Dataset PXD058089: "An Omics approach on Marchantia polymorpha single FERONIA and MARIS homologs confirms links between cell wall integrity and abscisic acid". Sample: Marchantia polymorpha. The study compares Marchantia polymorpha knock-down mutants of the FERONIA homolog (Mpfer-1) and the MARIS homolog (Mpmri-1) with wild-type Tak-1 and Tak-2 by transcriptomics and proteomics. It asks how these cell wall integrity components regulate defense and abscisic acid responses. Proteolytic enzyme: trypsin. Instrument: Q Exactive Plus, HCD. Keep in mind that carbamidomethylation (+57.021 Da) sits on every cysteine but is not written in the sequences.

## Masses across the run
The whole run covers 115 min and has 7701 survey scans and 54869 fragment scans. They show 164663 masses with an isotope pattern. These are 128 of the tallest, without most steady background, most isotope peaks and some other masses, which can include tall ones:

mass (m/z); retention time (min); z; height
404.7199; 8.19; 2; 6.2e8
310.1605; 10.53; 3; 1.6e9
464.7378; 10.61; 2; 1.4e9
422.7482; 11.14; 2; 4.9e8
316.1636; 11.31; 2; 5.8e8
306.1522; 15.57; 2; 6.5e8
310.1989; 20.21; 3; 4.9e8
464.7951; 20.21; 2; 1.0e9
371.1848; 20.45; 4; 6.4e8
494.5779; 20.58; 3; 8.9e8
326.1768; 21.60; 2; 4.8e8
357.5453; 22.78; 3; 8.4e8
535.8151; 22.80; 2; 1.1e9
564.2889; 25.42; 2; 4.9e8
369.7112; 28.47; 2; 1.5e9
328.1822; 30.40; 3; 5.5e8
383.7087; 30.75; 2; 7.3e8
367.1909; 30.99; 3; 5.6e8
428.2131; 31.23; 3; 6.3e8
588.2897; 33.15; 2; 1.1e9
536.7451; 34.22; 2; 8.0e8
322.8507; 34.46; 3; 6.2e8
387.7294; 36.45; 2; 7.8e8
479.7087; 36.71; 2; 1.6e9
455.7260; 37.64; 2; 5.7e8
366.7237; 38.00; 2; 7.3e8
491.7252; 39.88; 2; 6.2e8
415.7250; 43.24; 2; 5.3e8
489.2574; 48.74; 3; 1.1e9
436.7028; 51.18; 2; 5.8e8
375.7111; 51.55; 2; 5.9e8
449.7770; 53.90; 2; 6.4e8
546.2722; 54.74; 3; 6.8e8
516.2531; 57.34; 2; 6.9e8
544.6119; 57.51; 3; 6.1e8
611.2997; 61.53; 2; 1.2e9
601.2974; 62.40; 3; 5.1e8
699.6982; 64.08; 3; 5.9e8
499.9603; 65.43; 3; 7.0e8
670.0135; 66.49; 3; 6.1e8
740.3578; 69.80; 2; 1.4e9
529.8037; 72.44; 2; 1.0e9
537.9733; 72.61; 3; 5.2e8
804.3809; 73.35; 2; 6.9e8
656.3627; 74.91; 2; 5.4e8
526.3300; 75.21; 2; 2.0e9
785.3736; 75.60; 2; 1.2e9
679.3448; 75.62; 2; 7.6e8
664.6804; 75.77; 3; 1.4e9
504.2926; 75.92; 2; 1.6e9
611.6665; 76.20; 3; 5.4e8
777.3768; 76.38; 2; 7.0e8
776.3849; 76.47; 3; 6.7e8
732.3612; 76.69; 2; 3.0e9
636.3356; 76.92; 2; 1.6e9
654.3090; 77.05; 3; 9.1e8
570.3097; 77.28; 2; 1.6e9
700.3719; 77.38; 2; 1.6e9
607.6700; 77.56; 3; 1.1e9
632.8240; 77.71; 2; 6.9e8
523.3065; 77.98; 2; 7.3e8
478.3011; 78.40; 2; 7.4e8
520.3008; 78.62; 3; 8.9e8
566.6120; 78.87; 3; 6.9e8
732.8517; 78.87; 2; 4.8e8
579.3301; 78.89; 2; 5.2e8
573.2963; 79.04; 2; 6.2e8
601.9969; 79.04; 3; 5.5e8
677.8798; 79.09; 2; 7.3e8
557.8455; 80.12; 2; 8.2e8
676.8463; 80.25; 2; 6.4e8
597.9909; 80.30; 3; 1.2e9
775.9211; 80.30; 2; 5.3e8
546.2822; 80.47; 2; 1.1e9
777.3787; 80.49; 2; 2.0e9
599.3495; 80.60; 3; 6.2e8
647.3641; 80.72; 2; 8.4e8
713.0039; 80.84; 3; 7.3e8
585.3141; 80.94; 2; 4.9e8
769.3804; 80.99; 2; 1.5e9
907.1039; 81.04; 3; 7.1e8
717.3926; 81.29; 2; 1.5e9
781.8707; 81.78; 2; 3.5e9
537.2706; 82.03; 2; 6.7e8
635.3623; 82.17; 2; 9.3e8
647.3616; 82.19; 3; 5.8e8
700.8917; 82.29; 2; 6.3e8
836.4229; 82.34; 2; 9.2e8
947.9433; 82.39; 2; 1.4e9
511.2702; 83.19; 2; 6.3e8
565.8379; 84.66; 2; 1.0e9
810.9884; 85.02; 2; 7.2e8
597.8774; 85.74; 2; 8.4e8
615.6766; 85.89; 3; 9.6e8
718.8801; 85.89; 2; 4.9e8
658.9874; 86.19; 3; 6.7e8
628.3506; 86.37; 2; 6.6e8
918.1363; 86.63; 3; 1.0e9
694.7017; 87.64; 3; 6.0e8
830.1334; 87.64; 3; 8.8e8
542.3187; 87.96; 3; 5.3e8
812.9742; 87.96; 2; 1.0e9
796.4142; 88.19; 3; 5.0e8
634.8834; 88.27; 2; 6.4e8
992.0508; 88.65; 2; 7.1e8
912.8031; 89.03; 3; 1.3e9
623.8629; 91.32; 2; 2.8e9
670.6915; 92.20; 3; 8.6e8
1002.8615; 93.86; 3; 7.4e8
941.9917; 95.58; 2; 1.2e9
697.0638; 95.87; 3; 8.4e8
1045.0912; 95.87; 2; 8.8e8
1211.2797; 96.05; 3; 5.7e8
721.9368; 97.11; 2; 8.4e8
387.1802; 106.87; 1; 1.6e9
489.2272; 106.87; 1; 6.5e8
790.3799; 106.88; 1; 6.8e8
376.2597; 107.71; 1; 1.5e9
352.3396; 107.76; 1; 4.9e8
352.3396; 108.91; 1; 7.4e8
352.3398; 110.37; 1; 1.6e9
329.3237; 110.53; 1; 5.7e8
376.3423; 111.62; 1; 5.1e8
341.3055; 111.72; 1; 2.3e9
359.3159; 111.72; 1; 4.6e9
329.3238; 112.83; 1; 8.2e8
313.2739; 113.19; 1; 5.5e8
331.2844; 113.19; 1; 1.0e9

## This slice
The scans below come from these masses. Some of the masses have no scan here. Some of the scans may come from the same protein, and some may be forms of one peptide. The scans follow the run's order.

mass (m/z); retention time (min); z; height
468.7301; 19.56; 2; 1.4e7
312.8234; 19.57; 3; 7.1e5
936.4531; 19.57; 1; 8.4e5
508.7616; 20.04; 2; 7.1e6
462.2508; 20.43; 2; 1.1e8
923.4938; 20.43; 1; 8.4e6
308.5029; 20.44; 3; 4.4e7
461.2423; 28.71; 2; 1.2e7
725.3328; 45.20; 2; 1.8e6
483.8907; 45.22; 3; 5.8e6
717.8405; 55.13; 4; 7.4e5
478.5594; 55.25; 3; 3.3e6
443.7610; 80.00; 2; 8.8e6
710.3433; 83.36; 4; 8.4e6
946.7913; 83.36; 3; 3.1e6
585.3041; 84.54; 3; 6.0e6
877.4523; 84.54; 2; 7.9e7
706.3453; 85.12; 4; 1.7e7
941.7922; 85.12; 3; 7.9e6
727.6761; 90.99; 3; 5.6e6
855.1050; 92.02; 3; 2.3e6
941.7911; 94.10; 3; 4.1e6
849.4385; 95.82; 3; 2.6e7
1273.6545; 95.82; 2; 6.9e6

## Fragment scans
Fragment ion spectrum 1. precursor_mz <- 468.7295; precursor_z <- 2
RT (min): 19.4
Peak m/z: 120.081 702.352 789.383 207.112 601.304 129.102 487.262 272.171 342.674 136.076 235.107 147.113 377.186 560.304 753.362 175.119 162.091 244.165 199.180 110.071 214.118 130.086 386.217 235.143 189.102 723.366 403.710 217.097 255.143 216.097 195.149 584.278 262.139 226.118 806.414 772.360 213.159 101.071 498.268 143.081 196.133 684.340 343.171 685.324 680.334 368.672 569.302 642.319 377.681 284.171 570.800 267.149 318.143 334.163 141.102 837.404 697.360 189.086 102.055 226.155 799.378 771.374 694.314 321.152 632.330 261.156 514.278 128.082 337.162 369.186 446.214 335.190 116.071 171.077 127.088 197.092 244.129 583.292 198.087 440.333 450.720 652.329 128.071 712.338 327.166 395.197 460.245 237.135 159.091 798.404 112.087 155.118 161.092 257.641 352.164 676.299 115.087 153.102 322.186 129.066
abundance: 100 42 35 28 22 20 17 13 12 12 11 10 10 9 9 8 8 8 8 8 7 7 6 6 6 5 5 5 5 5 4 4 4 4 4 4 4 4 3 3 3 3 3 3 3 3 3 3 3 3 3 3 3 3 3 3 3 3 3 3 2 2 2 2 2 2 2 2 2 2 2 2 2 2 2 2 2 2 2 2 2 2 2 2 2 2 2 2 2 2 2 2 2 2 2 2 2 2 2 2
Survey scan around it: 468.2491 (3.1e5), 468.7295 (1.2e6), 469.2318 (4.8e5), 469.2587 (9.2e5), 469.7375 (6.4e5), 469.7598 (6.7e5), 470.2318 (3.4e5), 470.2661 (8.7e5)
Best hit: FSTNTNPR
Match probability: 99%
Could also be: none
Protein: glutamate synthase (ferredoxin) (AXG93_3217s1470, A0A176VWF3)
Marked peaks: 112.087 (immonium R-NH3); 120.081 (immonium F); 161.092 (internal ST-CO); 171.077 (internal ST-H2O); 175.119 (y1); 189.086 (internal ST); 198.087 (internal TN-H2O); 207.112 (a2); 216.097 (internal TN); 217.097 (b2-H2O); 235.107 (b2); 255.143 (y2-NH3); 272.171 (y2); 318.143 (b3-H2O); 342.674 (y6-H2O^2); 369.186 (y3-NH3); 386.217 (y3); 395.197 (y7^2); 487.262 (y4); 583.292 (y5-H2O); 584.278 (y5-NH3); 601.304 (y5); 684.340 (y6-H2O); 685.324 (y6-NH3); 702.352 (y6); 771.374 (y7-H2O); 772.360 (y7-NH3); 789.383 (y7)

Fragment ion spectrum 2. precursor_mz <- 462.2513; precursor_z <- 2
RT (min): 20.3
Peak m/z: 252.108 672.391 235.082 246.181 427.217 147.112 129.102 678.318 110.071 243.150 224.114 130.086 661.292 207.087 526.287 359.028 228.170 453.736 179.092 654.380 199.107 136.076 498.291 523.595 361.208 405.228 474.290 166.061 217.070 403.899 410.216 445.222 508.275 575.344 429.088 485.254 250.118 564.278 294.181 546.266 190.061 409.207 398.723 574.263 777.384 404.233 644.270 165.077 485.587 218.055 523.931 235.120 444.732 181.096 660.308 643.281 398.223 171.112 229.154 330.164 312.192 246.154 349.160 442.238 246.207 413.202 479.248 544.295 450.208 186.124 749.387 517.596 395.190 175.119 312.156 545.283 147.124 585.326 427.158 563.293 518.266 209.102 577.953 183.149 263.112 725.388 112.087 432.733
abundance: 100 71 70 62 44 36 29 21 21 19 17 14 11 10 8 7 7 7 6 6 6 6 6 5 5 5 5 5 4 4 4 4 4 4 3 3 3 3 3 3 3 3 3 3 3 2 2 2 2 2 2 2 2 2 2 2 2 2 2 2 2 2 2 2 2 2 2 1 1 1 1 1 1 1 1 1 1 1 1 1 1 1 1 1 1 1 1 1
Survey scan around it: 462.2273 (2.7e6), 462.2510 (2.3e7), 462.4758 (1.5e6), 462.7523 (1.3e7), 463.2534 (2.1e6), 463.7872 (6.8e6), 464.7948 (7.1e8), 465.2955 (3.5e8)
Best hit: NHPTLDVK
Match probability: 99%
Could also be: none
Protein: glutamate synthase (ferredoxin) (AXG93_3217s1470, A0A176VWF3)
Marked peaks: 110.071 (immonium H); 129.102 (y1-H2O); 130.086 (y1-NH3); 147.112 (y1); 171.112 (internal PT-CO); 181.096 (internal PT-H2O); 199.107 (internal PT); 224.114 (a2); 228.170 (y2-H2O); 229.154 (y2-NH3); 235.082 (b2-NH3); 235.120 (internal HP); 246.181 (y2); 252.108 (b2); 294.181 (internal PTL-H2O); 312.156 (internal TLD-H2O); 312.192 (internal PTL); 330.164 (internal TLD); 349.160 (b3); 361.208 (y3); 405.228 (y7^2); 427.217 (internal PTLD); 450.208 (b4); 453.736 (p-NH3^2); 474.290 (y4); 526.287 (internal PTLDV); 545.283 (b5-H2O); 546.266 (b5-NH3); 563.293 (b5); 575.344 (y5); 654.380 (y6-H2O); 660.308 (b6-H2O); 661.292 (b6-NH3); 672.391 (y6); 678.318 (b6); 749.387 (a7); 777.384 (b7)

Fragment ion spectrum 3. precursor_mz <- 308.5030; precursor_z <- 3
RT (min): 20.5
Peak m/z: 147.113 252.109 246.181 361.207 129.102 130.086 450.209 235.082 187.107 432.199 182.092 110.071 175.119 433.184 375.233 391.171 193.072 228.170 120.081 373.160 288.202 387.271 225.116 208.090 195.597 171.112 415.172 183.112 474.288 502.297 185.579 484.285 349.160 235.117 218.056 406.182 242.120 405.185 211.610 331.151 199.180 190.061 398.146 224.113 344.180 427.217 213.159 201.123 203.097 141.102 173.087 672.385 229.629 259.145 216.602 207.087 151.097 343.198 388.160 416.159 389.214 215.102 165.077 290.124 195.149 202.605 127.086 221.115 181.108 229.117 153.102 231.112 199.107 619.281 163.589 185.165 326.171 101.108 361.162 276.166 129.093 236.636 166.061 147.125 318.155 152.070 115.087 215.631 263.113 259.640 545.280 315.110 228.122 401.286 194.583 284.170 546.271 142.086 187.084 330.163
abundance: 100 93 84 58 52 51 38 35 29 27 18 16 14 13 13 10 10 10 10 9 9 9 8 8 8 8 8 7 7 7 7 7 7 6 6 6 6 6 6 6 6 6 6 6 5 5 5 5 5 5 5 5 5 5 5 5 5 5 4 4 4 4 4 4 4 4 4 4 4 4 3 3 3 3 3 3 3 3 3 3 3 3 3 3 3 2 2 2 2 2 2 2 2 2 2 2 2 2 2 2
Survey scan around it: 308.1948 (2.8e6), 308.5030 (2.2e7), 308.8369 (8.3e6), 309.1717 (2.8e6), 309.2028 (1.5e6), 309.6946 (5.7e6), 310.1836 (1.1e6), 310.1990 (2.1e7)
The same neutral mass as scan 2, in a different charge state and at about the same time. Shared peaks include scan 2's b2, b3, b4, y1, y2, y3, y4 and y6.
Best hit: NHPTLDVK
Match probability: 99%
Could also be: none
Protein: glutamate synthase (ferredoxin) (AXG93_3217s1470, A0A176VWF3)
Marked peaks: 101.108 (immonium K); 110.071 (immonium H); 129.102 (y1-H2O); 130.086 (y1-NH3); 147.113 (y1); 171.112 (internal PT-CO); 181.108 (y3^2); 187.107 (internal DV-CO); 199.107 (internal PT); 201.123 (internal LD-CO); 215.102 (internal DV); 216.602 (b4-H2O^2); 224.113 (a2); 228.170 (y2-H2O); 229.117 (internal LD); 235.082 (b2-NH3); 235.117 (internal HP); 246.181 (y2); 252.109 (b2); 330.163 (internal TLD); 331.151 (b3-H2O); 343.198 (y3-H2O); 344.180 (y3-NH3); 349.160 (b3); 361.207 (y3); 427.217 (internal PTLD); 432.199 (b4-H2O); 433.184 (b4-NH3); 450.209 (b4); 474.288 (y4); 545.280 (b5-H2O); 546.271 (b5-NH3); 672.385 (y6)

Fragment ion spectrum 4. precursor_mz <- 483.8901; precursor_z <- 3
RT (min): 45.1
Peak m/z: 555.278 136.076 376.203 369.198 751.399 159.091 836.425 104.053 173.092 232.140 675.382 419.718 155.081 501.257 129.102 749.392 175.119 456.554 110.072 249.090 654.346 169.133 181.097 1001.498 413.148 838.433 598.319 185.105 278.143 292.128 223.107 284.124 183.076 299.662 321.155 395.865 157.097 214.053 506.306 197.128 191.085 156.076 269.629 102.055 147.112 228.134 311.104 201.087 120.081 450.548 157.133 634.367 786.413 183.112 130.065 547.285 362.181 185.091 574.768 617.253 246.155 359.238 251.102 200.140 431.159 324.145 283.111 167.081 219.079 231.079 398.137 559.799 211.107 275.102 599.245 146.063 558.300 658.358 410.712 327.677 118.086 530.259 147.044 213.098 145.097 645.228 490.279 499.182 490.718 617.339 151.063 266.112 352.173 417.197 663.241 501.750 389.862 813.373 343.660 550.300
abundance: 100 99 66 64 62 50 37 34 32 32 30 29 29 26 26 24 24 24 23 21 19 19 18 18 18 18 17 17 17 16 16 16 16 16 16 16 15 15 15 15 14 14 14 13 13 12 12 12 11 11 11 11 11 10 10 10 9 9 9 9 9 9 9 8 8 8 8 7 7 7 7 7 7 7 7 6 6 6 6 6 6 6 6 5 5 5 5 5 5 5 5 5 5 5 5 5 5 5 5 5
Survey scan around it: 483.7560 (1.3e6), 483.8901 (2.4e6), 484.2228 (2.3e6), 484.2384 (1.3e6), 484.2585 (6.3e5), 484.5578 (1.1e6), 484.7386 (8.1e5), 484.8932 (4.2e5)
Best hit: EATM(ox)YSPVWHGR
Match probability: 99%
Could also be: none
Protein: glutamate synthase (ferredoxin) (AXG93_3217s1470, A0A176VWF3)
Marked peaks: 102.055 (a1); 104.053 (immonium M); 110.072 (immonium H); 136.076 (immonium Y); 157.097 (internal SP-CO); 159.091 (immonium W); 167.081 (internal SP-H2O); 169.133 (internal PV-CO); 173.092 (a2); 175.119 (y1); 183.076 (b2-H2O); 185.091 (internal SP); 185.105 (y3^2); 197.128 (internal PV); 201.087 (b2); 223.107 (internal YS-CO); 231.079 (internal TM(ox)-H2O); 232.140 (y2); 249.090 (internal TM(ox)); 251.102 (internal YS); 269.629 (y4-NH3^2); 278.143 (y4^2); 283.111 (internal M(ox)Y-CO); 284.124 (b3-H2O); 311.104 (internal M(ox)Y); 324.145 (internal WH); 327.677 (y5^2); 352.173 (y3-NH3); 369.198 (y3); 376.203 (y6^2); 398.137 (internal M(ox)YS); 410.712 (y7-H2O^2); 417.197 (y10^3); 419.718 (y7^2); 431.159 (b4-H2O); 499.182 (internal TM(ox)YS); 555.278 (y4); 574.768 (y9^2); 654.346 (y5); 751.399 (y6); 838.433 (y7); 1001.498 (y8)

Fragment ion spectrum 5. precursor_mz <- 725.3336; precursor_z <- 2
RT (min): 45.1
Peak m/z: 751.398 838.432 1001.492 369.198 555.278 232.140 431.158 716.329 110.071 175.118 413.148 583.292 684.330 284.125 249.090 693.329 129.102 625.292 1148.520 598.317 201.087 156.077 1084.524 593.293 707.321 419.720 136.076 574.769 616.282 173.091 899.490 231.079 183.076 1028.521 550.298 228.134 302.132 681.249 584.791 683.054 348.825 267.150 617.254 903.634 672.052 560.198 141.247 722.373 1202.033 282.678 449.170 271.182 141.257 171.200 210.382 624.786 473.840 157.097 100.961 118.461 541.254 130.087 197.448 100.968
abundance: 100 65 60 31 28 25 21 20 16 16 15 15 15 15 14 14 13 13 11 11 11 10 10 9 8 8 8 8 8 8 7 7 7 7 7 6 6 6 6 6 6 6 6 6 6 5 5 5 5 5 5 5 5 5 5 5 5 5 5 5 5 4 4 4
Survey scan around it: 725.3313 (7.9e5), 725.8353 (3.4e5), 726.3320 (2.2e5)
The same neutral mass as scan 4, in a different charge state and at about the same time. The peaks in common include that scan's y2, y3, y4, y6, y7, y7^2, y8 and y9^2.
Best hit: EATM(ox)YSPVWHGR
Match probability: 99%
Could also be: none
Protein: glutamate synthase (ferredoxin) (AXG93_3217s1470, A0A176VWF3)
Marked peaks: 110.071 (immonium H); 136.076 (immonium Y); 173.091 (a2); 175.118 (y1); 183.076 (b2-H2O); 201.087 (b2); 231.079 (internal TM(ox)-H2O); 232.140 (y2); 249.090 (internal TM(ox)); 284.125 (b3-H2O); 302.132 (b3); 369.198 (y3); 419.720 (y7^2); 431.158 (b4-H2O); 449.170 (b4); 555.278 (y4); 574.769 (y9^2); 593.293 (y10-CH4SO^2); 616.282 (y10-H2O^2); 625.292 (y10^2); 681.249 (b6-H2O); 693.329 (p-CH4SO^2); 716.329 (p-H2O^2); 751.398 (y6); 838.432 (y7); 1001.492 (y8); 1084.524 (y9-CH4SO); 1148.520 (y9)

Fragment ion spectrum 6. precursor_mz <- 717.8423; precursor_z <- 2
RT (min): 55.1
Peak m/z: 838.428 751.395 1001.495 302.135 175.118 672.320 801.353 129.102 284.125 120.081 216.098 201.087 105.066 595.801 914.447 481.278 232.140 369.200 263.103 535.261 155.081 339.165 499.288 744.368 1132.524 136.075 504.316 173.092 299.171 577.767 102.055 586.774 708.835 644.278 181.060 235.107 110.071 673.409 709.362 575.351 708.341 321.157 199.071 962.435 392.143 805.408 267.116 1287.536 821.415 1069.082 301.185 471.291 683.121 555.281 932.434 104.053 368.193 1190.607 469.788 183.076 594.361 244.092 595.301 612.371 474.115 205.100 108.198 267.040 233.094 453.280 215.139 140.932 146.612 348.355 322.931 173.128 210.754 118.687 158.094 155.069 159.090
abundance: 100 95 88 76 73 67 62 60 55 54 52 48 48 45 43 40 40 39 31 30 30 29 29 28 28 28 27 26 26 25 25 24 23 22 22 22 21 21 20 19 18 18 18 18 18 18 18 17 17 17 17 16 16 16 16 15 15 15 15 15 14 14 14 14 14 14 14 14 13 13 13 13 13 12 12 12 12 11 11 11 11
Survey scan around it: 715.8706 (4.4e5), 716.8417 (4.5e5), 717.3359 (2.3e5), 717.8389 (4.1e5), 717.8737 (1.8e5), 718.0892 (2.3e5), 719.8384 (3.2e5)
Best hit: EATMYSPVWHGR picked at isotope +1
Match probability: 90%
Could also be: none
Protein: glutamate synthase (ferredoxin) (AXG93_3217s1470, A0A176VWF3)
Marked peaks: 102.055 (a1); 104.053 (immonium M); 110.071 (immonium H); 136.075 (immonium Y); 158.094 (y1-NH3); 159.090 (immonium W); 173.092 (a2); 175.118 (y1); 183.076 (b2-H2O); 201.087 (b2); 232.140 (y2); 284.125 (b3-H2O); 302.135 (b3); 369.200 (y3); 555.281 (y4); 751.395 (y6); 821.415 (y7-NH3); 838.428 (y7); 1001.495 (y8); 1132.524 (y9)

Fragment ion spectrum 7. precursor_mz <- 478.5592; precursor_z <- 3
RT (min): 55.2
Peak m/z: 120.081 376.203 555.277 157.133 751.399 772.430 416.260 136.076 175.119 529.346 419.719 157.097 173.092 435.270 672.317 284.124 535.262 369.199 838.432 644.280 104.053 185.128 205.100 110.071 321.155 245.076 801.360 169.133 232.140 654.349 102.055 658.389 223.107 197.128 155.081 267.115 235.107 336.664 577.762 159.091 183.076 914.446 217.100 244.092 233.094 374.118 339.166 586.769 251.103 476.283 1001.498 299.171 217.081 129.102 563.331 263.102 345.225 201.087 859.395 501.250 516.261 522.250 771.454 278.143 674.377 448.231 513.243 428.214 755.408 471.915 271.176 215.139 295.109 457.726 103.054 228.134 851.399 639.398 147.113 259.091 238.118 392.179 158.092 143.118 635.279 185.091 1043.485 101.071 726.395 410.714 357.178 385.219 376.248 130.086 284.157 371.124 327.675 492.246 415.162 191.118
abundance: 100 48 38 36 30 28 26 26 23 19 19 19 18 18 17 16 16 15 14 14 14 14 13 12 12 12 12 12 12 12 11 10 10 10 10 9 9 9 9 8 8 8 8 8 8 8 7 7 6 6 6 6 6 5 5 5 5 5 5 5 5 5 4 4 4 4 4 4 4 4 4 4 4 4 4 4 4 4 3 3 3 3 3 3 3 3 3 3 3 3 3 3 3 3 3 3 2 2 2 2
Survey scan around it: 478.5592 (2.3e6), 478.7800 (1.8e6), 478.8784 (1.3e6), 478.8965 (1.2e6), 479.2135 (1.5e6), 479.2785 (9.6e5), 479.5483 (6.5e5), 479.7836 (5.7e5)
Against scan 4, this peptide measures about 15.99 Da lighter. Recurring here: scan 4's y4^2, y5, y5^2, y6, y6^2, y7, y7^2 and y8.
Best hit: EATMYSPVWHGR
Match probability: 99%
Could also be: none
Protein: glutamate synthase (ferredoxin) (AXG93_3217s1470, A0A176VWF3)
Marked peaks: 102.055 (a1); 104.053 (immonium M); 110.071 (immonium H); 136.076 (immonium Y); 158.092 (y1-NH3); 159.091 (immonium W); 173.092 (a2); 175.119 (y1); 183.076 (b2-H2O); 201.087 (b2); 232.140 (y2); 278.143 (y4^2); 284.124 (b3-H2O); 327.675 (y5^2); 369.199 (y3); 376.203 (y6^2); 410.714 (y7-H2O^2); 415.162 (b4-H2O); 419.719 (y7^2); 492.246 (y8-H2O^2); 501.250 (y8^2); 555.277 (y4); 654.349 (y5); 751.399 (y6); 838.432 (y7); 1001.498 (y8)
Likely co-fragmented peptide: ALNEIALGR/2 at m/z 478.78, with 185.128 (b2); 299.171 (b3); 345.225 (y3); 416.260 (y4); 428.214 (b4); 529.346 (y5); 658.389 (y6); 772.430 (y7)

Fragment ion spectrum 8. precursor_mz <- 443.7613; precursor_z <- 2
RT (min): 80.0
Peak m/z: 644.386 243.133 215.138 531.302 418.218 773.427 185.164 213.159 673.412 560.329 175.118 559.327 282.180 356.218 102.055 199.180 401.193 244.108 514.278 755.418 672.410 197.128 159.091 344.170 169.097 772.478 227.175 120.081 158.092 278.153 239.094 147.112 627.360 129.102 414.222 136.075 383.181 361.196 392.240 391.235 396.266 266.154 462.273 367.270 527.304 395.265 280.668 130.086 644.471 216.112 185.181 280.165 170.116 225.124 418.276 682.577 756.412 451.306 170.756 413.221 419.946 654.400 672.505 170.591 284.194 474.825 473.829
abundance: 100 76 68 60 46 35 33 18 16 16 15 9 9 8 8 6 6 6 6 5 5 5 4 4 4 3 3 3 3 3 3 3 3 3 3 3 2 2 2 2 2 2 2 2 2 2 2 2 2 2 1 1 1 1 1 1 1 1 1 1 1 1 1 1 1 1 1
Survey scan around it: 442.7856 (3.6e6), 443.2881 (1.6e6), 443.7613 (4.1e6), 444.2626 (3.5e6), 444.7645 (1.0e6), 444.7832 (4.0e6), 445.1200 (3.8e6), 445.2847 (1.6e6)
Best hit: LEILGWR
Match probability: 99%
Could also be: none
Protein: glutamate synthase (ferredoxin) (AXG93_3217s1470, A0A176VWF3)
Marked peaks: 102.055 (immonium E); 158.092 (y1-NH3); 159.091 (immonium W); 175.118 (y1); 199.180 (internal IL-CO); 215.138 (a2); 216.112 (internal GW-CO); 225.124 (b2-H2O); 227.175 (internal IL); 243.133 (b2); 244.108 (internal GW); 266.154 (y4^2); 284.194 (internal ILG); 344.170 (y2-NH3); 356.218 (b3); 361.196 (y2); 401.193 (y3-NH3); 418.218 (y3); 514.278 (y4-NH3); 531.302 (y4); 627.360 (y5-NH3); 644.386 (y5); 755.418 (y6-H2O); 773.427 (y6)
Likely co-fragmented peptide: LVLPALMK/2 at m/z 442.79, with 147.112 (y1); 213.159 (b2); 278.153 (y2); 391.235 (y3); 462.273 (y4); 559.327 (y5); 672.410 (y6)

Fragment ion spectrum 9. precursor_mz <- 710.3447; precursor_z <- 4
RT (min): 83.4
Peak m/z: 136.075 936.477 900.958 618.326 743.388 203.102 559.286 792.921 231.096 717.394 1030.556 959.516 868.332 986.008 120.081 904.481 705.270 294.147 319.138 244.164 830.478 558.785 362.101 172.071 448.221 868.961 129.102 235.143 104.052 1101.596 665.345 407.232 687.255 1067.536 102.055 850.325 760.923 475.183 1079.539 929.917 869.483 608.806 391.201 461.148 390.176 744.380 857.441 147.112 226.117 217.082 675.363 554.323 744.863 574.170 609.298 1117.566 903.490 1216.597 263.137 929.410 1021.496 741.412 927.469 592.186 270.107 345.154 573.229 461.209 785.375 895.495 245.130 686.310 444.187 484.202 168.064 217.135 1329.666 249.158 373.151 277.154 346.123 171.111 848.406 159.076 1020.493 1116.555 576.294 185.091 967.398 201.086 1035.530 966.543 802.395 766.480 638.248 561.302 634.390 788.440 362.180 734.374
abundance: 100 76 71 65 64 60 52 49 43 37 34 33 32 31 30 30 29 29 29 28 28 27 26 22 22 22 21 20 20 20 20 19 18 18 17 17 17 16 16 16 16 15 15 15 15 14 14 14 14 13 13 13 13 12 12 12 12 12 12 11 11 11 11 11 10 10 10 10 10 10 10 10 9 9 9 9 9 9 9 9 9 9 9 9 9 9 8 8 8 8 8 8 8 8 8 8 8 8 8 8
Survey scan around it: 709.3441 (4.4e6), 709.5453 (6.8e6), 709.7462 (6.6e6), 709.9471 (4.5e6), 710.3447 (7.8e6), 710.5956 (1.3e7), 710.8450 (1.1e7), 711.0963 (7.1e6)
Best hit: TEDDMLYVASEVGVLHSNEDKVIM(ox)K
Match probability: 99%
Could also be: none
Protein: glutamate synthase (ferredoxin) (AXG93_3217s1470, A0A176VWF3)
Marked peaks: 102.055 (immonium E); 104.052 (immonium M); 129.102 (y1-H2O); 136.075 (immonium Y); 147.112 (y1); 159.076 (internal AS); 171.111 (internal VA); 203.102 (a2); 217.082 (internal SE); 217.135 (internal ML-CO); 231.096 (b2); 235.143 (internal YV-CO); 245.130 (internal ML); 249.158 (internal LY-CO); 263.137 (internal YV); 277.154 (internal LY); 294.147 (y2); 346.123 (b3); 362.101 (internal DDM); 407.232 (y3); 461.148 (b4); 475.183 (internal DDML); 592.186 (b5); 608.806 (y10^2); 634.390 (y5); 665.345 (y11^2); 687.255 (b6-H2O); 705.270 (b6); 734.374 (y13-H2O^2); 743.388 (y13^2); 760.923 (y14-CH4SO^2); 792.921 (y14^2); 850.325 (b7-H2O); 857.441 (y15^2); 868.332 (b7); 868.961 (y16-CH4SO^2); 900.958 (y16^2); 904.481 (y17-CH4SO^2); 927.469 (y17-H2O^2); 936.477 (y17^2); 967.398 (b8); 986.008 (y18^2); 1067.536 (y19^2); 1079.539 (y9); 1216.597 (y10); 1329.666 (y11)

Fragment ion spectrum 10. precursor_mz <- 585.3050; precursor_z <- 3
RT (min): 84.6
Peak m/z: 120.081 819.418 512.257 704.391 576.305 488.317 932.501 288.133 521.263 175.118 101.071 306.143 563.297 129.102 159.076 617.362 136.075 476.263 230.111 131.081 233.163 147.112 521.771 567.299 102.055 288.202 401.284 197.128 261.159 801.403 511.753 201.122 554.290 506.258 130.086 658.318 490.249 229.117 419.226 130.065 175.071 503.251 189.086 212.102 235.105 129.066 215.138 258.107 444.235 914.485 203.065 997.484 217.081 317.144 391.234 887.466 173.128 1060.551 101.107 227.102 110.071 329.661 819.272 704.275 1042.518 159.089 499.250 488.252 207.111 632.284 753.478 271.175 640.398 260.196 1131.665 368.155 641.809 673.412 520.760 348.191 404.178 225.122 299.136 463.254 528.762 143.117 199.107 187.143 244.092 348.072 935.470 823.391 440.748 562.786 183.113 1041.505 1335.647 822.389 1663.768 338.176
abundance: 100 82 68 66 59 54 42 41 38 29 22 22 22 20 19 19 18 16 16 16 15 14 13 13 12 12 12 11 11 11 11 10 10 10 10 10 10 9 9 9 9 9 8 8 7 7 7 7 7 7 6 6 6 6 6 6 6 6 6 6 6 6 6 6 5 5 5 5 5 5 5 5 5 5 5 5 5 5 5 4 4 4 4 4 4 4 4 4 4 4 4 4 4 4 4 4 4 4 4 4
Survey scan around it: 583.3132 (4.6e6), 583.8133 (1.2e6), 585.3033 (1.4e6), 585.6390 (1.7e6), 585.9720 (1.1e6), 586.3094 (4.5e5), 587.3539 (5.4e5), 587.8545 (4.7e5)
Best hit: ASFLSSTQLDSESLLR
Match probability: 99%
Could also be: none
Protein: glutamate synthase (ferredoxin) (AXG93_3217s1470, A0A176VWF3)
Marked peaks: 101.071 (immonium Q); 102.055 (immonium E); 120.081 (immonium F); 131.081 (a2); 159.076 (b2); 173.128 (internal LS-CO); 175.071 (internal SS); 175.118 (y1); 183.113 (internal LS-H2O); 189.086 (internal ST); 201.122 (internal LS); 203.065 (internal DS); 207.111 (internal SF-CO); 212.102 (internal TQ-H2O); 217.081 (internal SE); 229.117 (internal LD); 230.111 (internal TQ); 233.163 (internal FL-CO); 235.105 (internal SF); 261.159 (internal FL); 271.175 (y2-NH3); 288.133 (b3-H2O); 288.202 (y2); 299.136 (internal STQ-H2O); 306.143 (b3); 317.144 (internal STQ); 348.191 (internal SFL); 391.234 (a4); 401.284 (y3); 404.178 (internal SSTQ); 419.226 (b4); 488.252 (b5-H2O); 488.317 (y4); 506.258 (b5); 617.362 (y5); 704.391 (y6); 801.403 (y7-H2O); 819.418 (y7); 822.389 (b8); 823.391 (b8 isotope); 914.485 (y8-H2O); 932.501 (y8); 935.470 (b9); 1060.551 (y9)

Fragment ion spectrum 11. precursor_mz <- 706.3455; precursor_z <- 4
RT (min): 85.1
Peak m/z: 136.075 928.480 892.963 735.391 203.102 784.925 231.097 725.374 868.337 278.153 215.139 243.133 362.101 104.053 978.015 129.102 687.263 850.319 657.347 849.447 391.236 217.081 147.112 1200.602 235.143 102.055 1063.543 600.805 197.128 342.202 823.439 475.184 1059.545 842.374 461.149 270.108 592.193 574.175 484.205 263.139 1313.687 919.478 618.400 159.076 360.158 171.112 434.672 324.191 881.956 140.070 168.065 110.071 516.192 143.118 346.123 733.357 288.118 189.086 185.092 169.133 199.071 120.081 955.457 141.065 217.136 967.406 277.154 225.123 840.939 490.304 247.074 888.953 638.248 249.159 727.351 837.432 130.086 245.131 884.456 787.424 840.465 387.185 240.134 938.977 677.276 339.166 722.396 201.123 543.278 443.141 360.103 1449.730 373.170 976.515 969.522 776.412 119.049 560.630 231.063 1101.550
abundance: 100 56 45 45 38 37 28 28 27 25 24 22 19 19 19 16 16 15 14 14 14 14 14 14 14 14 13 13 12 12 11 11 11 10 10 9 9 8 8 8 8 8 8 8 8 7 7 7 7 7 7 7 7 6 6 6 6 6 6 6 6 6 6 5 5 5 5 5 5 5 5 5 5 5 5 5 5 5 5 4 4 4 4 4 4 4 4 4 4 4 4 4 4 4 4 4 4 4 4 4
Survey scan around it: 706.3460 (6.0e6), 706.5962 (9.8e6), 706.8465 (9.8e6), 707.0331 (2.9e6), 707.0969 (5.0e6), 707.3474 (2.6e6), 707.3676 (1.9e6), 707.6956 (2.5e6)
Compared with scan 9, this peptide measures about 16.00 Da lighter. The peaks in common include scan 9's b2, b3, b4, b5, b7, b8 and y1. Shifted by that mass: scan 9's y2 to 278.153, y3 to 391.236, y5 to 618.400, y9 to 1063.543, y10 to 1200.602.
Best hit: TEDDMLYVASEVGVLHSNEDKVIMK
Match probability: 99%
Could also be: none
Protein: glutamate synthase (ferredoxin) (AXG93_3217s1470, A0A176VWF3)
Marked peaks: 102.055 (immonium E); 104.053 (immonium M); 110.071 (immonium H); 129.102 (y1-H2O); 130.086 (y1-NH3); 136.075 (immonium Y); 141.065 (internal AS-H2O); 143.118 (internal VA-CO); 147.112 (y1); 159.076 (internal AS); 171.112 (internal VA); 189.086 (internal SE-CO); 199.071 (internal SE-H2O); 203.102 (a2); 217.081 (internal SE); 217.136 (internal ML-CO); 231.063 (internal DD); 231.097 (b2); 235.143 (internal YV-CO); 245.131 (internal ML); 247.074 (internal DM); 249.159 (internal LY-CO); 263.139 (internal YV); 270.108 (internal ASE-H2O); 277.154 (internal LY); 278.153 (y2); 288.118 (internal ASE); 346.123 (b3); 360.103 (internal EDD); 360.158 (internal DML); 362.101 (internal DDM); 373.170 (internal EDK); 387.185 (internal VASE); 391.236 (y3); 443.141 (b4-H2O); 461.149 (b4); 475.184 (internal DDML); 490.304 (y4); 574.175 (b5-H2O); 592.193 (b5); 600.805 (y10^2); 618.400 (y5); 657.347 (y11^2); 687.263 (b6-H2O); 735.391 (y13^2); 776.412 (y14-NH3^2); 784.925 (y14^2); 840.939 (y15-NH3^2); 849.447 (y15^2); 868.337 (b7); 884.456 (y16-NH3^2); 892.963 (y16^2); 919.478 (y17-H2O^2); 928.480 (y17^2); 967.406 (b8); 976.515 (y8); 978.015 (y18^2); 1059.545 (y19^2); 1063.543 (y9); 1200.602 (y10); 1313.687 (y11)

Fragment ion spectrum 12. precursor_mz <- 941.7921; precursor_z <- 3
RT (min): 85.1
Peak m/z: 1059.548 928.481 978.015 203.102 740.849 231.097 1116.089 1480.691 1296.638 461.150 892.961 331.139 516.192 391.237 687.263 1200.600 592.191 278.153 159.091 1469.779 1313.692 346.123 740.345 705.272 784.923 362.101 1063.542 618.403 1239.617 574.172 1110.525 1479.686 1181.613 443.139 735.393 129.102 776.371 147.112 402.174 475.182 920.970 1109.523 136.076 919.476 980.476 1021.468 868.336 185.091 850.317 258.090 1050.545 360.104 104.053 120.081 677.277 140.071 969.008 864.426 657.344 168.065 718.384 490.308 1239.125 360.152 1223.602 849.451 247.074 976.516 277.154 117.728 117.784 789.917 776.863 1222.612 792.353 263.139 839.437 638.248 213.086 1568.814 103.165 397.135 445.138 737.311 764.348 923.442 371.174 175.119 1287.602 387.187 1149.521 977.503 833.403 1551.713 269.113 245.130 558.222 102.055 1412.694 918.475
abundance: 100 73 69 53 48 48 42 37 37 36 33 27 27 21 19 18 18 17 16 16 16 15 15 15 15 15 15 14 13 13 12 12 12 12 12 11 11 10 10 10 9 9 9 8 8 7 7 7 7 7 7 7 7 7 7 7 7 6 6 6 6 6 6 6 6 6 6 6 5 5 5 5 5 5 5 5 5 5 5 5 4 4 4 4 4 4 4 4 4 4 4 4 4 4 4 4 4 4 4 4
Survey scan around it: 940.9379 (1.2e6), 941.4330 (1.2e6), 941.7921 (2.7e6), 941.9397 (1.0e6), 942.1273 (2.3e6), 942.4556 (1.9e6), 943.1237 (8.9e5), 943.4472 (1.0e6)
Best hit: TEDDMLYVASEVGVLHSNEDKVIMK picked at isotope +1
Match probability: 99%
Could also be: none
Protein: glutamate synthase (ferredoxin) (AXG93_3217s1470, A0A176VWF3)
Marked peaks: 102.055 (immonium E); 104.053 (immonium M); 129.102 (y1-H2O); 136.076 (immonium Y); 147.112 (y1); 203.102 (a2); 213.086 (b2-H2O); 231.097 (b2); 245.130 (internal ML); 247.074 (internal DM); 263.139 (internal YV); 277.154 (internal LY); 278.153 (y2); 346.123 (b3); 360.104 (internal EDD); 362.101 (internal DDM); 387.187 (internal VASE); 391.237 (y3); 443.139 (b4-H2O); 461.150 (b4); 475.182 (internal DDML); 490.308 (y4); 592.191 (b5); 618.403 (y5); 657.344 (y11^2); 677.277 (a6); 687.263 (b6-H2O); 705.272 (b6); 735.393 (y13^2); 784.923 (y14^2); 849.451 (y15^2); 868.336 (b7); 892.961 (y16^2); 919.476 (y17-H2O^2); 928.481 (y17^2); 969.008 (y18-H2O^2); 976.516 (y8); 978.015 (y18^2); 1050.545 (y19-H2O^2); 1059.548 (y19^2); 1063.542 (y9); 1116.089 (y20^2); 1181.613 (y21^2); 1200.600 (y10); 1239.125 (y22^2); 1239.617 (y22^2 isotope); 1296.638 (y23^2); 1313.692 (y11); 1469.779 (y13)

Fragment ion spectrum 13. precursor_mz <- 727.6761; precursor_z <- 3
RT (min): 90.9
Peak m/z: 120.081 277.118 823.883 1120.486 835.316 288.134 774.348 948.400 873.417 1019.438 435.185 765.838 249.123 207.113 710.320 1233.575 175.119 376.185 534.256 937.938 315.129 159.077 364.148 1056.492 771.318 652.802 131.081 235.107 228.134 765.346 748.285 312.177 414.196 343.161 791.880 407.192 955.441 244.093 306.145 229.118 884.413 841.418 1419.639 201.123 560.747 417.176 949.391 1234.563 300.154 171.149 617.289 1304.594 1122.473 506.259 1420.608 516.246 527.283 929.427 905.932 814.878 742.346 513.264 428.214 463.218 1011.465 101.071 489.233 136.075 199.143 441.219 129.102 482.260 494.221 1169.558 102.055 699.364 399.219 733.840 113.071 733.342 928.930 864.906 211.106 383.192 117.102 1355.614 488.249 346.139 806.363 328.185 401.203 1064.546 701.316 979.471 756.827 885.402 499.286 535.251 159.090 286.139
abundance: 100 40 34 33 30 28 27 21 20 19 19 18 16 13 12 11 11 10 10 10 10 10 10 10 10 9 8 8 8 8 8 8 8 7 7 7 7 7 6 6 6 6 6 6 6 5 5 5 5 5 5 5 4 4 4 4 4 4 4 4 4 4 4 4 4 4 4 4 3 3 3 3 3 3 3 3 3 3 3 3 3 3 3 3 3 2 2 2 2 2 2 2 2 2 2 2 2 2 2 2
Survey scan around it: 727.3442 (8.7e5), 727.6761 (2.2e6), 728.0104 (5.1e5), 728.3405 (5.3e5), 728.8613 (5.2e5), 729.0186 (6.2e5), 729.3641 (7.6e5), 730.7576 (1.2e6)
Best hit: ASFEVVQDALTALSCM(ox)EHR picked at isotope +1
Match probability: 99%
Could also be: none
Protein: glutamate synthase (ferredoxin) (AXG93_3217s1470, A0A176VWF3)
Marked peaks: 101.071 (immonium Q); 102.055 (immonium E); 120.081 (immonium F); 131.081 (a2); 159.077 (b2); 171.149 (internal VV-CO); 175.119 (y1); 199.143 (internal VV); 201.123 (internal LS); 207.113 (internal SF-CO); 211.106 (internal EV-H2O); 228.134 (internal VQ); 229.118 (internal EV); 235.107 (internal SF); 244.093 (internal QD); 249.123 (internal FE-CO); 277.118 (internal FE); 288.134 (b3-H2O); 300.154 (internal DAL); 306.145 (b3); 312.177 (y2); 315.129 (internal QDA); 328.185 (internal EVV); 343.161 (internal VQD); 346.139 (internal SFE-H2O); 364.148 (internal SFE); 376.185 (internal FEV); 401.203 (internal DALT); 407.192 (a4); 414.196 (internal VQDA); 417.176 (b4-H2O); 428.214 (internal QDAL); 435.185 (b4); 441.219 (y3); 463.218 (internal SFEV); 506.259 (a5); 516.246 (b5-H2O); 534.256 (b5); 560.747 (y9^2); 617.289 (y10^2); 652.802 (y11^2); 701.316 (y12-H2O^2); 710.320 (y12^2); 742.346 (y13-CH4SO^2); 748.285 (y5); 765.346 (y13-H2O^2); 765.838 (y13-NH3^2); 771.318 (y6-CH4SO); 774.348 (y13^2); 791.880 (y14-CH4SO^2); 814.878 (y14-H2O^2); 823.883 (y14^2); 835.316 (y6); 841.418 (y15-CH4SO^2); 864.906 (y15-NH3^2); 873.417 (y15^2); 928.930 (y16-H2O^2); 929.427 (b9-H2O); 937.938 (y16^2); 948.400 (y7); 955.441 (y8-CH4SO); 979.471 (y17-CH4SO^2); 1011.465 (y17^2); 1019.438 (y8); 1056.492 (y9-CH4SO); 1120.486 (y9); 1233.575 (y10); 1304.594 (y11); 1419.639 (y12)

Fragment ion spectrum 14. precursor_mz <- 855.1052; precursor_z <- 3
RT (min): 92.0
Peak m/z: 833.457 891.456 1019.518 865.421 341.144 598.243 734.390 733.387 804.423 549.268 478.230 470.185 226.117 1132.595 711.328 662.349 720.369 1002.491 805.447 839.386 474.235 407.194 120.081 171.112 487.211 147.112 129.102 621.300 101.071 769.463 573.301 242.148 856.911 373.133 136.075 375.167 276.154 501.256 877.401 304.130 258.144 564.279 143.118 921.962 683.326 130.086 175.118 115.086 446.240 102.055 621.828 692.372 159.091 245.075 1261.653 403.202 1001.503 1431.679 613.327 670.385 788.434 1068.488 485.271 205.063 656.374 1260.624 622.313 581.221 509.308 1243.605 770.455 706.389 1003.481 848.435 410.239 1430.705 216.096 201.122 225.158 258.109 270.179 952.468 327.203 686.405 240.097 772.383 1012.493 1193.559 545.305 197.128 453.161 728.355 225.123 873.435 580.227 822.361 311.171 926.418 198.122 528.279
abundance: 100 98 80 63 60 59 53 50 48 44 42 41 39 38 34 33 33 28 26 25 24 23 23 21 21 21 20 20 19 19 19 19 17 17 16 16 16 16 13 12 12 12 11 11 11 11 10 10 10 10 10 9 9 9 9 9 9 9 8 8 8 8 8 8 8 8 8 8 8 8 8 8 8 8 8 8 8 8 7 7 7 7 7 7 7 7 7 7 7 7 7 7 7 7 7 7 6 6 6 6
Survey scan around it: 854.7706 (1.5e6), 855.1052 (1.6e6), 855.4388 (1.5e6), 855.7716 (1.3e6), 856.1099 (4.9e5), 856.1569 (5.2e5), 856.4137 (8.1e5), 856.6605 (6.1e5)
Best hit: VAVGM(ox)VFLPQDEQLQSAALAAMEK picked at isotope +1
Match probability: 99%
Could also be: none
Protein: glutamate synthase (ferredoxin) (AXG93_3217s1470, A0A176VWF3)
Marked peaks: 101.071 (immonium Q); 102.055 (immonium E); 120.081 (immonium F); 129.102 (y1-H2O); 130.086 (y1-NH3); 143.118 (a2); 147.112 (y1); 171.112 (b2); 198.122 (internal PQ-CO); 205.063 (internal GM(ox)); 216.096 (internal QS); 226.117 (internal PQ); 240.097 (internal EQ-H2O); 242.148 (internal QL); 245.075 (internal DE); 258.109 (internal EQ); 258.144 (y2-H2O); 270.179 (b3); 276.154 (y2); 304.130 (internal VGM(ox)); 327.203 (b4); 341.144 (internal PQD); 373.133 (internal QDE); 375.167 (internal AVGM(ox)); 403.202 (internal VGM(ox)V); 407.194 (y3); 410.239 (b5-CH4SO); 446.240 (a5); 470.185 (internal PQDE); 474.235 (b5); 478.230 (y4); 501.256 (y10-H2O^2); 509.308 (b6-CH4SO); 545.305 (a6); 549.268 (y5); 573.301 (b6); 598.243 (internal PQDEQ); 621.828 (y12-H2O^2); 622.313 (y12-NH3^2); 656.374 (b7-CH4SO); 662.349 (y6); 692.372 (a7); 711.328 (internal PQDEQL); 720.369 (b7); 733.387 (y7); 734.390 (y7 isotope); 804.423 (y8); 833.457 (b8); 856.911 (y16-NH3^2); 865.421 (y16^2); 873.435 (y9-H2O); 891.456 (y9); 921.962 (y17^2); 1001.503 (y10-H2O); 1002.491 (y10-NH3); 1019.518 (y10); 1132.595 (y11); 1430.705 (b13)

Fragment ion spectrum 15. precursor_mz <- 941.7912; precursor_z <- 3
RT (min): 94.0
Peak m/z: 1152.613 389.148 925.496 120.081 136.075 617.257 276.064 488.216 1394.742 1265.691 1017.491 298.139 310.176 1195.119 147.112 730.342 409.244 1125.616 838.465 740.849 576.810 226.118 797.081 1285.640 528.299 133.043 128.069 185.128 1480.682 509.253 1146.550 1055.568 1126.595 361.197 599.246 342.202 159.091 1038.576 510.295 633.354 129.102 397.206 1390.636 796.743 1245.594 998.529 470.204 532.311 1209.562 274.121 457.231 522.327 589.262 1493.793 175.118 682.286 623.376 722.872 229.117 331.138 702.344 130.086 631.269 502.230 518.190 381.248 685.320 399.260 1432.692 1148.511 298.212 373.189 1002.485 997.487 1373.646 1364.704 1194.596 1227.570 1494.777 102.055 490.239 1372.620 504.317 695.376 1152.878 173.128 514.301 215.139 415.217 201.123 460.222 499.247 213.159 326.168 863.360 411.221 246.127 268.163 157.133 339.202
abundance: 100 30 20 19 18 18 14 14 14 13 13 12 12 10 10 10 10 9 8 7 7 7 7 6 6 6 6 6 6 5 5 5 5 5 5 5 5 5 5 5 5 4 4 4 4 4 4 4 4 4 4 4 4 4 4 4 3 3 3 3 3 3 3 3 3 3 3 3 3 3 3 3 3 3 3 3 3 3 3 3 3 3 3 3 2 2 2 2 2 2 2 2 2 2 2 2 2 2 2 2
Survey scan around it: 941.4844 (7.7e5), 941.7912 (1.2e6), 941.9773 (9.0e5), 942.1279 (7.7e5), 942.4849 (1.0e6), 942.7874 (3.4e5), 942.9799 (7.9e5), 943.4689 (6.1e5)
Best hit: LALTEPWGEETYFCSLSSQTIVYK picked at isotope +1
Match probability: 99%
Could also be: none
Protein: glutamate synthase (ferredoxin) (AXG93_3217s1470, A0A176VWF3)
Marked peaks: 102.055 (immonium E); 120.081 (immonium F); 129.102 (y1-H2O); 130.086 (y1-NH3); 133.043 (immonium C(cam)); 136.075 (immonium Y); 147.112 (y1); 157.133 (a2); 159.091 (immonium W); 185.128 (b2); 298.212 (b3); 310.176 (y2); 381.248 (b4-H2O); 399.260 (b4); 409.244 (y3); 411.221 (y7-NH3^2); 415.217 (internal ALTE); 470.204 (internal EPWG); 504.317 (y4-H2O); 510.295 (b5-H2O); 522.327 (y4); 528.299 (b5); 599.246 (internal PWGEE); 623.376 (y5); 838.465 (y7); 925.496 (y8); 997.487 (b9); 1038.576 (y9); 1125.616 (y10); 1209.562 (b11-H2O); 1227.570 (b11); 1285.640 (y11); 1372.620 (b12-H2O); 1390.636 (b12); 1432.692 (y12)

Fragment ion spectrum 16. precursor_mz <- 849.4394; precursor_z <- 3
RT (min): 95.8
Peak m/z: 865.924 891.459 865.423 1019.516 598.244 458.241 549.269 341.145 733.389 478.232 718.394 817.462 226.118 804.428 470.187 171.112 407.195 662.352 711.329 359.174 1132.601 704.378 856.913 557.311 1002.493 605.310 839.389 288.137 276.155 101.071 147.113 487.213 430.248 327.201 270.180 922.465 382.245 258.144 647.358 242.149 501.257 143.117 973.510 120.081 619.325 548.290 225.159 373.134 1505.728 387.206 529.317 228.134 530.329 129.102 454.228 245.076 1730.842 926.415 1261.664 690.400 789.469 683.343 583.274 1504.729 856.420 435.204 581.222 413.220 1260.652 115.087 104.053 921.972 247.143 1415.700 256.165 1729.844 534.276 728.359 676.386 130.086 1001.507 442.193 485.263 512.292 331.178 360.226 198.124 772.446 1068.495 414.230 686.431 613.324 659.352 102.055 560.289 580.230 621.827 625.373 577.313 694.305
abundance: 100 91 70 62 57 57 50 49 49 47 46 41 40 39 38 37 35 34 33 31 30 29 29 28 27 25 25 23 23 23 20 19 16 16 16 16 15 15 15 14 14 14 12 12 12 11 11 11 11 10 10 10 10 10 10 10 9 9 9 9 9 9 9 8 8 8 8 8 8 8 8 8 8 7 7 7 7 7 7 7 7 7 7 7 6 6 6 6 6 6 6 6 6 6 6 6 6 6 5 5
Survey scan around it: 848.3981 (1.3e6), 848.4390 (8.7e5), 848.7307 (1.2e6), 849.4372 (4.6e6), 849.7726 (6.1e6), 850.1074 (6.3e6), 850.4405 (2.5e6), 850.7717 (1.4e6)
Best hit: VAVGMVFLPQDEQLQSAALAAMEK
Match probability: 99%
Could also be: none
Protein: glutamate synthase (ferredoxin) (AXG93_3217s1470, A0A176VWF3)
Marked peaks: 101.071 (immonium Q); 102.055 (immonium E); 104.053 (immonium M); 120.081 (immonium F); 129.102 (y1-H2O); 130.086 (y1-NH3); 143.117 (a2); 147.113 (y1); 171.112 (b2); 198.124 (internal PQ-CO); 226.118 (internal PQ); 228.134 (internal AVG); 242.149 (internal QL); 245.076 (internal DE); 247.143 (internal VF); 256.165 (internal AAL); 258.144 (y2-H2O); 270.180 (b3); 276.155 (y2); 288.137 (internal VGM); 327.201 (b4); 341.145 (internal PQD); 359.174 (internal AVGM); 360.226 (internal VFL); 373.134 (internal QDE); 387.206 (internal VGMV); 407.195 (y3); 430.248 (a5); 435.204 (internal GMVF); 454.228 (internal LPQD); 458.241 (b5); 470.187 (internal PQDE); 478.232 (y4); 501.257 (y10-H2O^2); 529.317 (a6); 549.269 (y5); 557.311 (b6); 598.244 (internal PQDEQ); 621.827 (y12-H2O^2); 662.352 (y6); 676.386 (a7); 704.378 (b7); 711.329 (internal PQDEQL); 733.389 (y7); 789.469 (a8); 804.428 (y8); 817.462 (b8); 856.420 (y16-H2O^2); 856.913 (y16-NH3^2); 865.423 (y16^2); 865.924 (y16^2 isotope); 891.459 (y9); 921.972 (y17^2); 1001.507 (y10-H2O); 1002.493 (y10-NH3); 1019.516 (y10); 1132.601 (y11); 1260.652 (y12); 1261.664 (y12 isotope); 1504.729 (y14); 1505.728 (y14 isotope); 1729.844 (y16); 1730.842 (y16 isotope)

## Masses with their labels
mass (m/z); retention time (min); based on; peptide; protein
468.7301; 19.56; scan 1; FSTNTNPR; glutamate synthase (ferredoxin) (A0A176VWF3)
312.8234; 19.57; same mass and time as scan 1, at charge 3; FSTNTNPR; glutamate synthase (ferredoxin) (A0A176VWF3)
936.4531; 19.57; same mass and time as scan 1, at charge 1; FSTNTNPR; glutamate synthase (ferredoxin) (A0A176VWF3)
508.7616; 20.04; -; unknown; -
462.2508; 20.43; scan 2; NHPTLDVK; glutamate synthase (ferredoxin) (A0A176VWF3)
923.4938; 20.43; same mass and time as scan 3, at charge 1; NHPTLDVK; glutamate synthase (ferredoxin) (A0A176VWF3)
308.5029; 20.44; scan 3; NHPTLDVK; glutamate synthase (ferredoxin) (A0A176VWF3)
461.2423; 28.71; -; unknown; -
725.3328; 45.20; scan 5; EATM(ox)YSPVWHGR; glutamate synthase (ferredoxin) (A0A176VWF3)
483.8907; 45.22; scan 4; EATM(ox)YSPVWHGR; glutamate synthase (ferredoxin) (A0A176VWF3)
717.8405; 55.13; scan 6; EATMYSPVWHGR picked at isotope +1; glutamate synthase (ferredoxin) (A0A176VWF3)
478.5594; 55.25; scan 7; EATMYSPVWHGR; glutamate synthase (ferredoxin) (A0A176VWF3)
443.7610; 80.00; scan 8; LEILGWR; glutamate synthase (ferredoxin) (A0A176VWF3)
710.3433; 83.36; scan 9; TEDDMLYVASEVGVLHSNEDKVIM(ox)K; glutamate synthase (ferredoxin) (A0A176VWF3)
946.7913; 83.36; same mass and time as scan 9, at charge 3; TEDDMLYVASEVGVLHSNEDKVIM(ox)K; glutamate synthase (ferredoxin) (A0A176VWF3)
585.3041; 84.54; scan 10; ASFLSSTQLDSESLLR; glutamate synthase (ferredoxin) (A0A176VWF3)
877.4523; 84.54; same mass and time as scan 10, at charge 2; ASFLSSTQLDSESLLR; glutamate synthase (ferredoxin) (A0A176VWF3)
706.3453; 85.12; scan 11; TEDDMLYVASEVGVLHSNEDKVIMK; glutamate synthase (ferredoxin) (A0A176VWF3)
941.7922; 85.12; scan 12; TEDDMLYVASEVGVLHSNEDKVIMK picked at isotope +1; glutamate synthase (ferredoxin) (A0A176VWF3)
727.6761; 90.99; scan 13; ASFEVVQDALTALSCM(ox)EHR picked at isotope +1; glutamate synthase (ferredoxin) (A0A176VWF3)
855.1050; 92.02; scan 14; VAVGM(ox)VFLPQDEQLQSAALAAMEK picked at isotope +1; glutamate synthase (ferredoxin) (A0A176VWF3)
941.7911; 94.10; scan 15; LALTEPWGEETYFCSLSSQTIVYK picked at isotope +1; glutamate synthase (ferredoxin) (A0A176VWF3)
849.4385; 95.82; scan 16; VAVGMVFLPQDEQLQSAALAAMEK; glutamate synthase (ferredoxin) (A0A176VWF3)
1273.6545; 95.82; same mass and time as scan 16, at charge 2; VAVGMVFLPQDEQLQSAALAAMEK; glutamate synthase (ferredoxin) (A0A176VWF3)

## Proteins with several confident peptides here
- Scans 1, 2, 3, 4, 5, 6, 7, 8, 9, 10, 11, 12, 13, 14, 15 and 16: 9 peptides of glutamate synthase (ferredoxin) (AXG93_3217s1470, A0A176VWF3). These scans cover residues 139-157, 198-221, 228-234, 284-307, 338-345, 375-386, 432-439, 488-512 and 560-575 of its 1641 residues.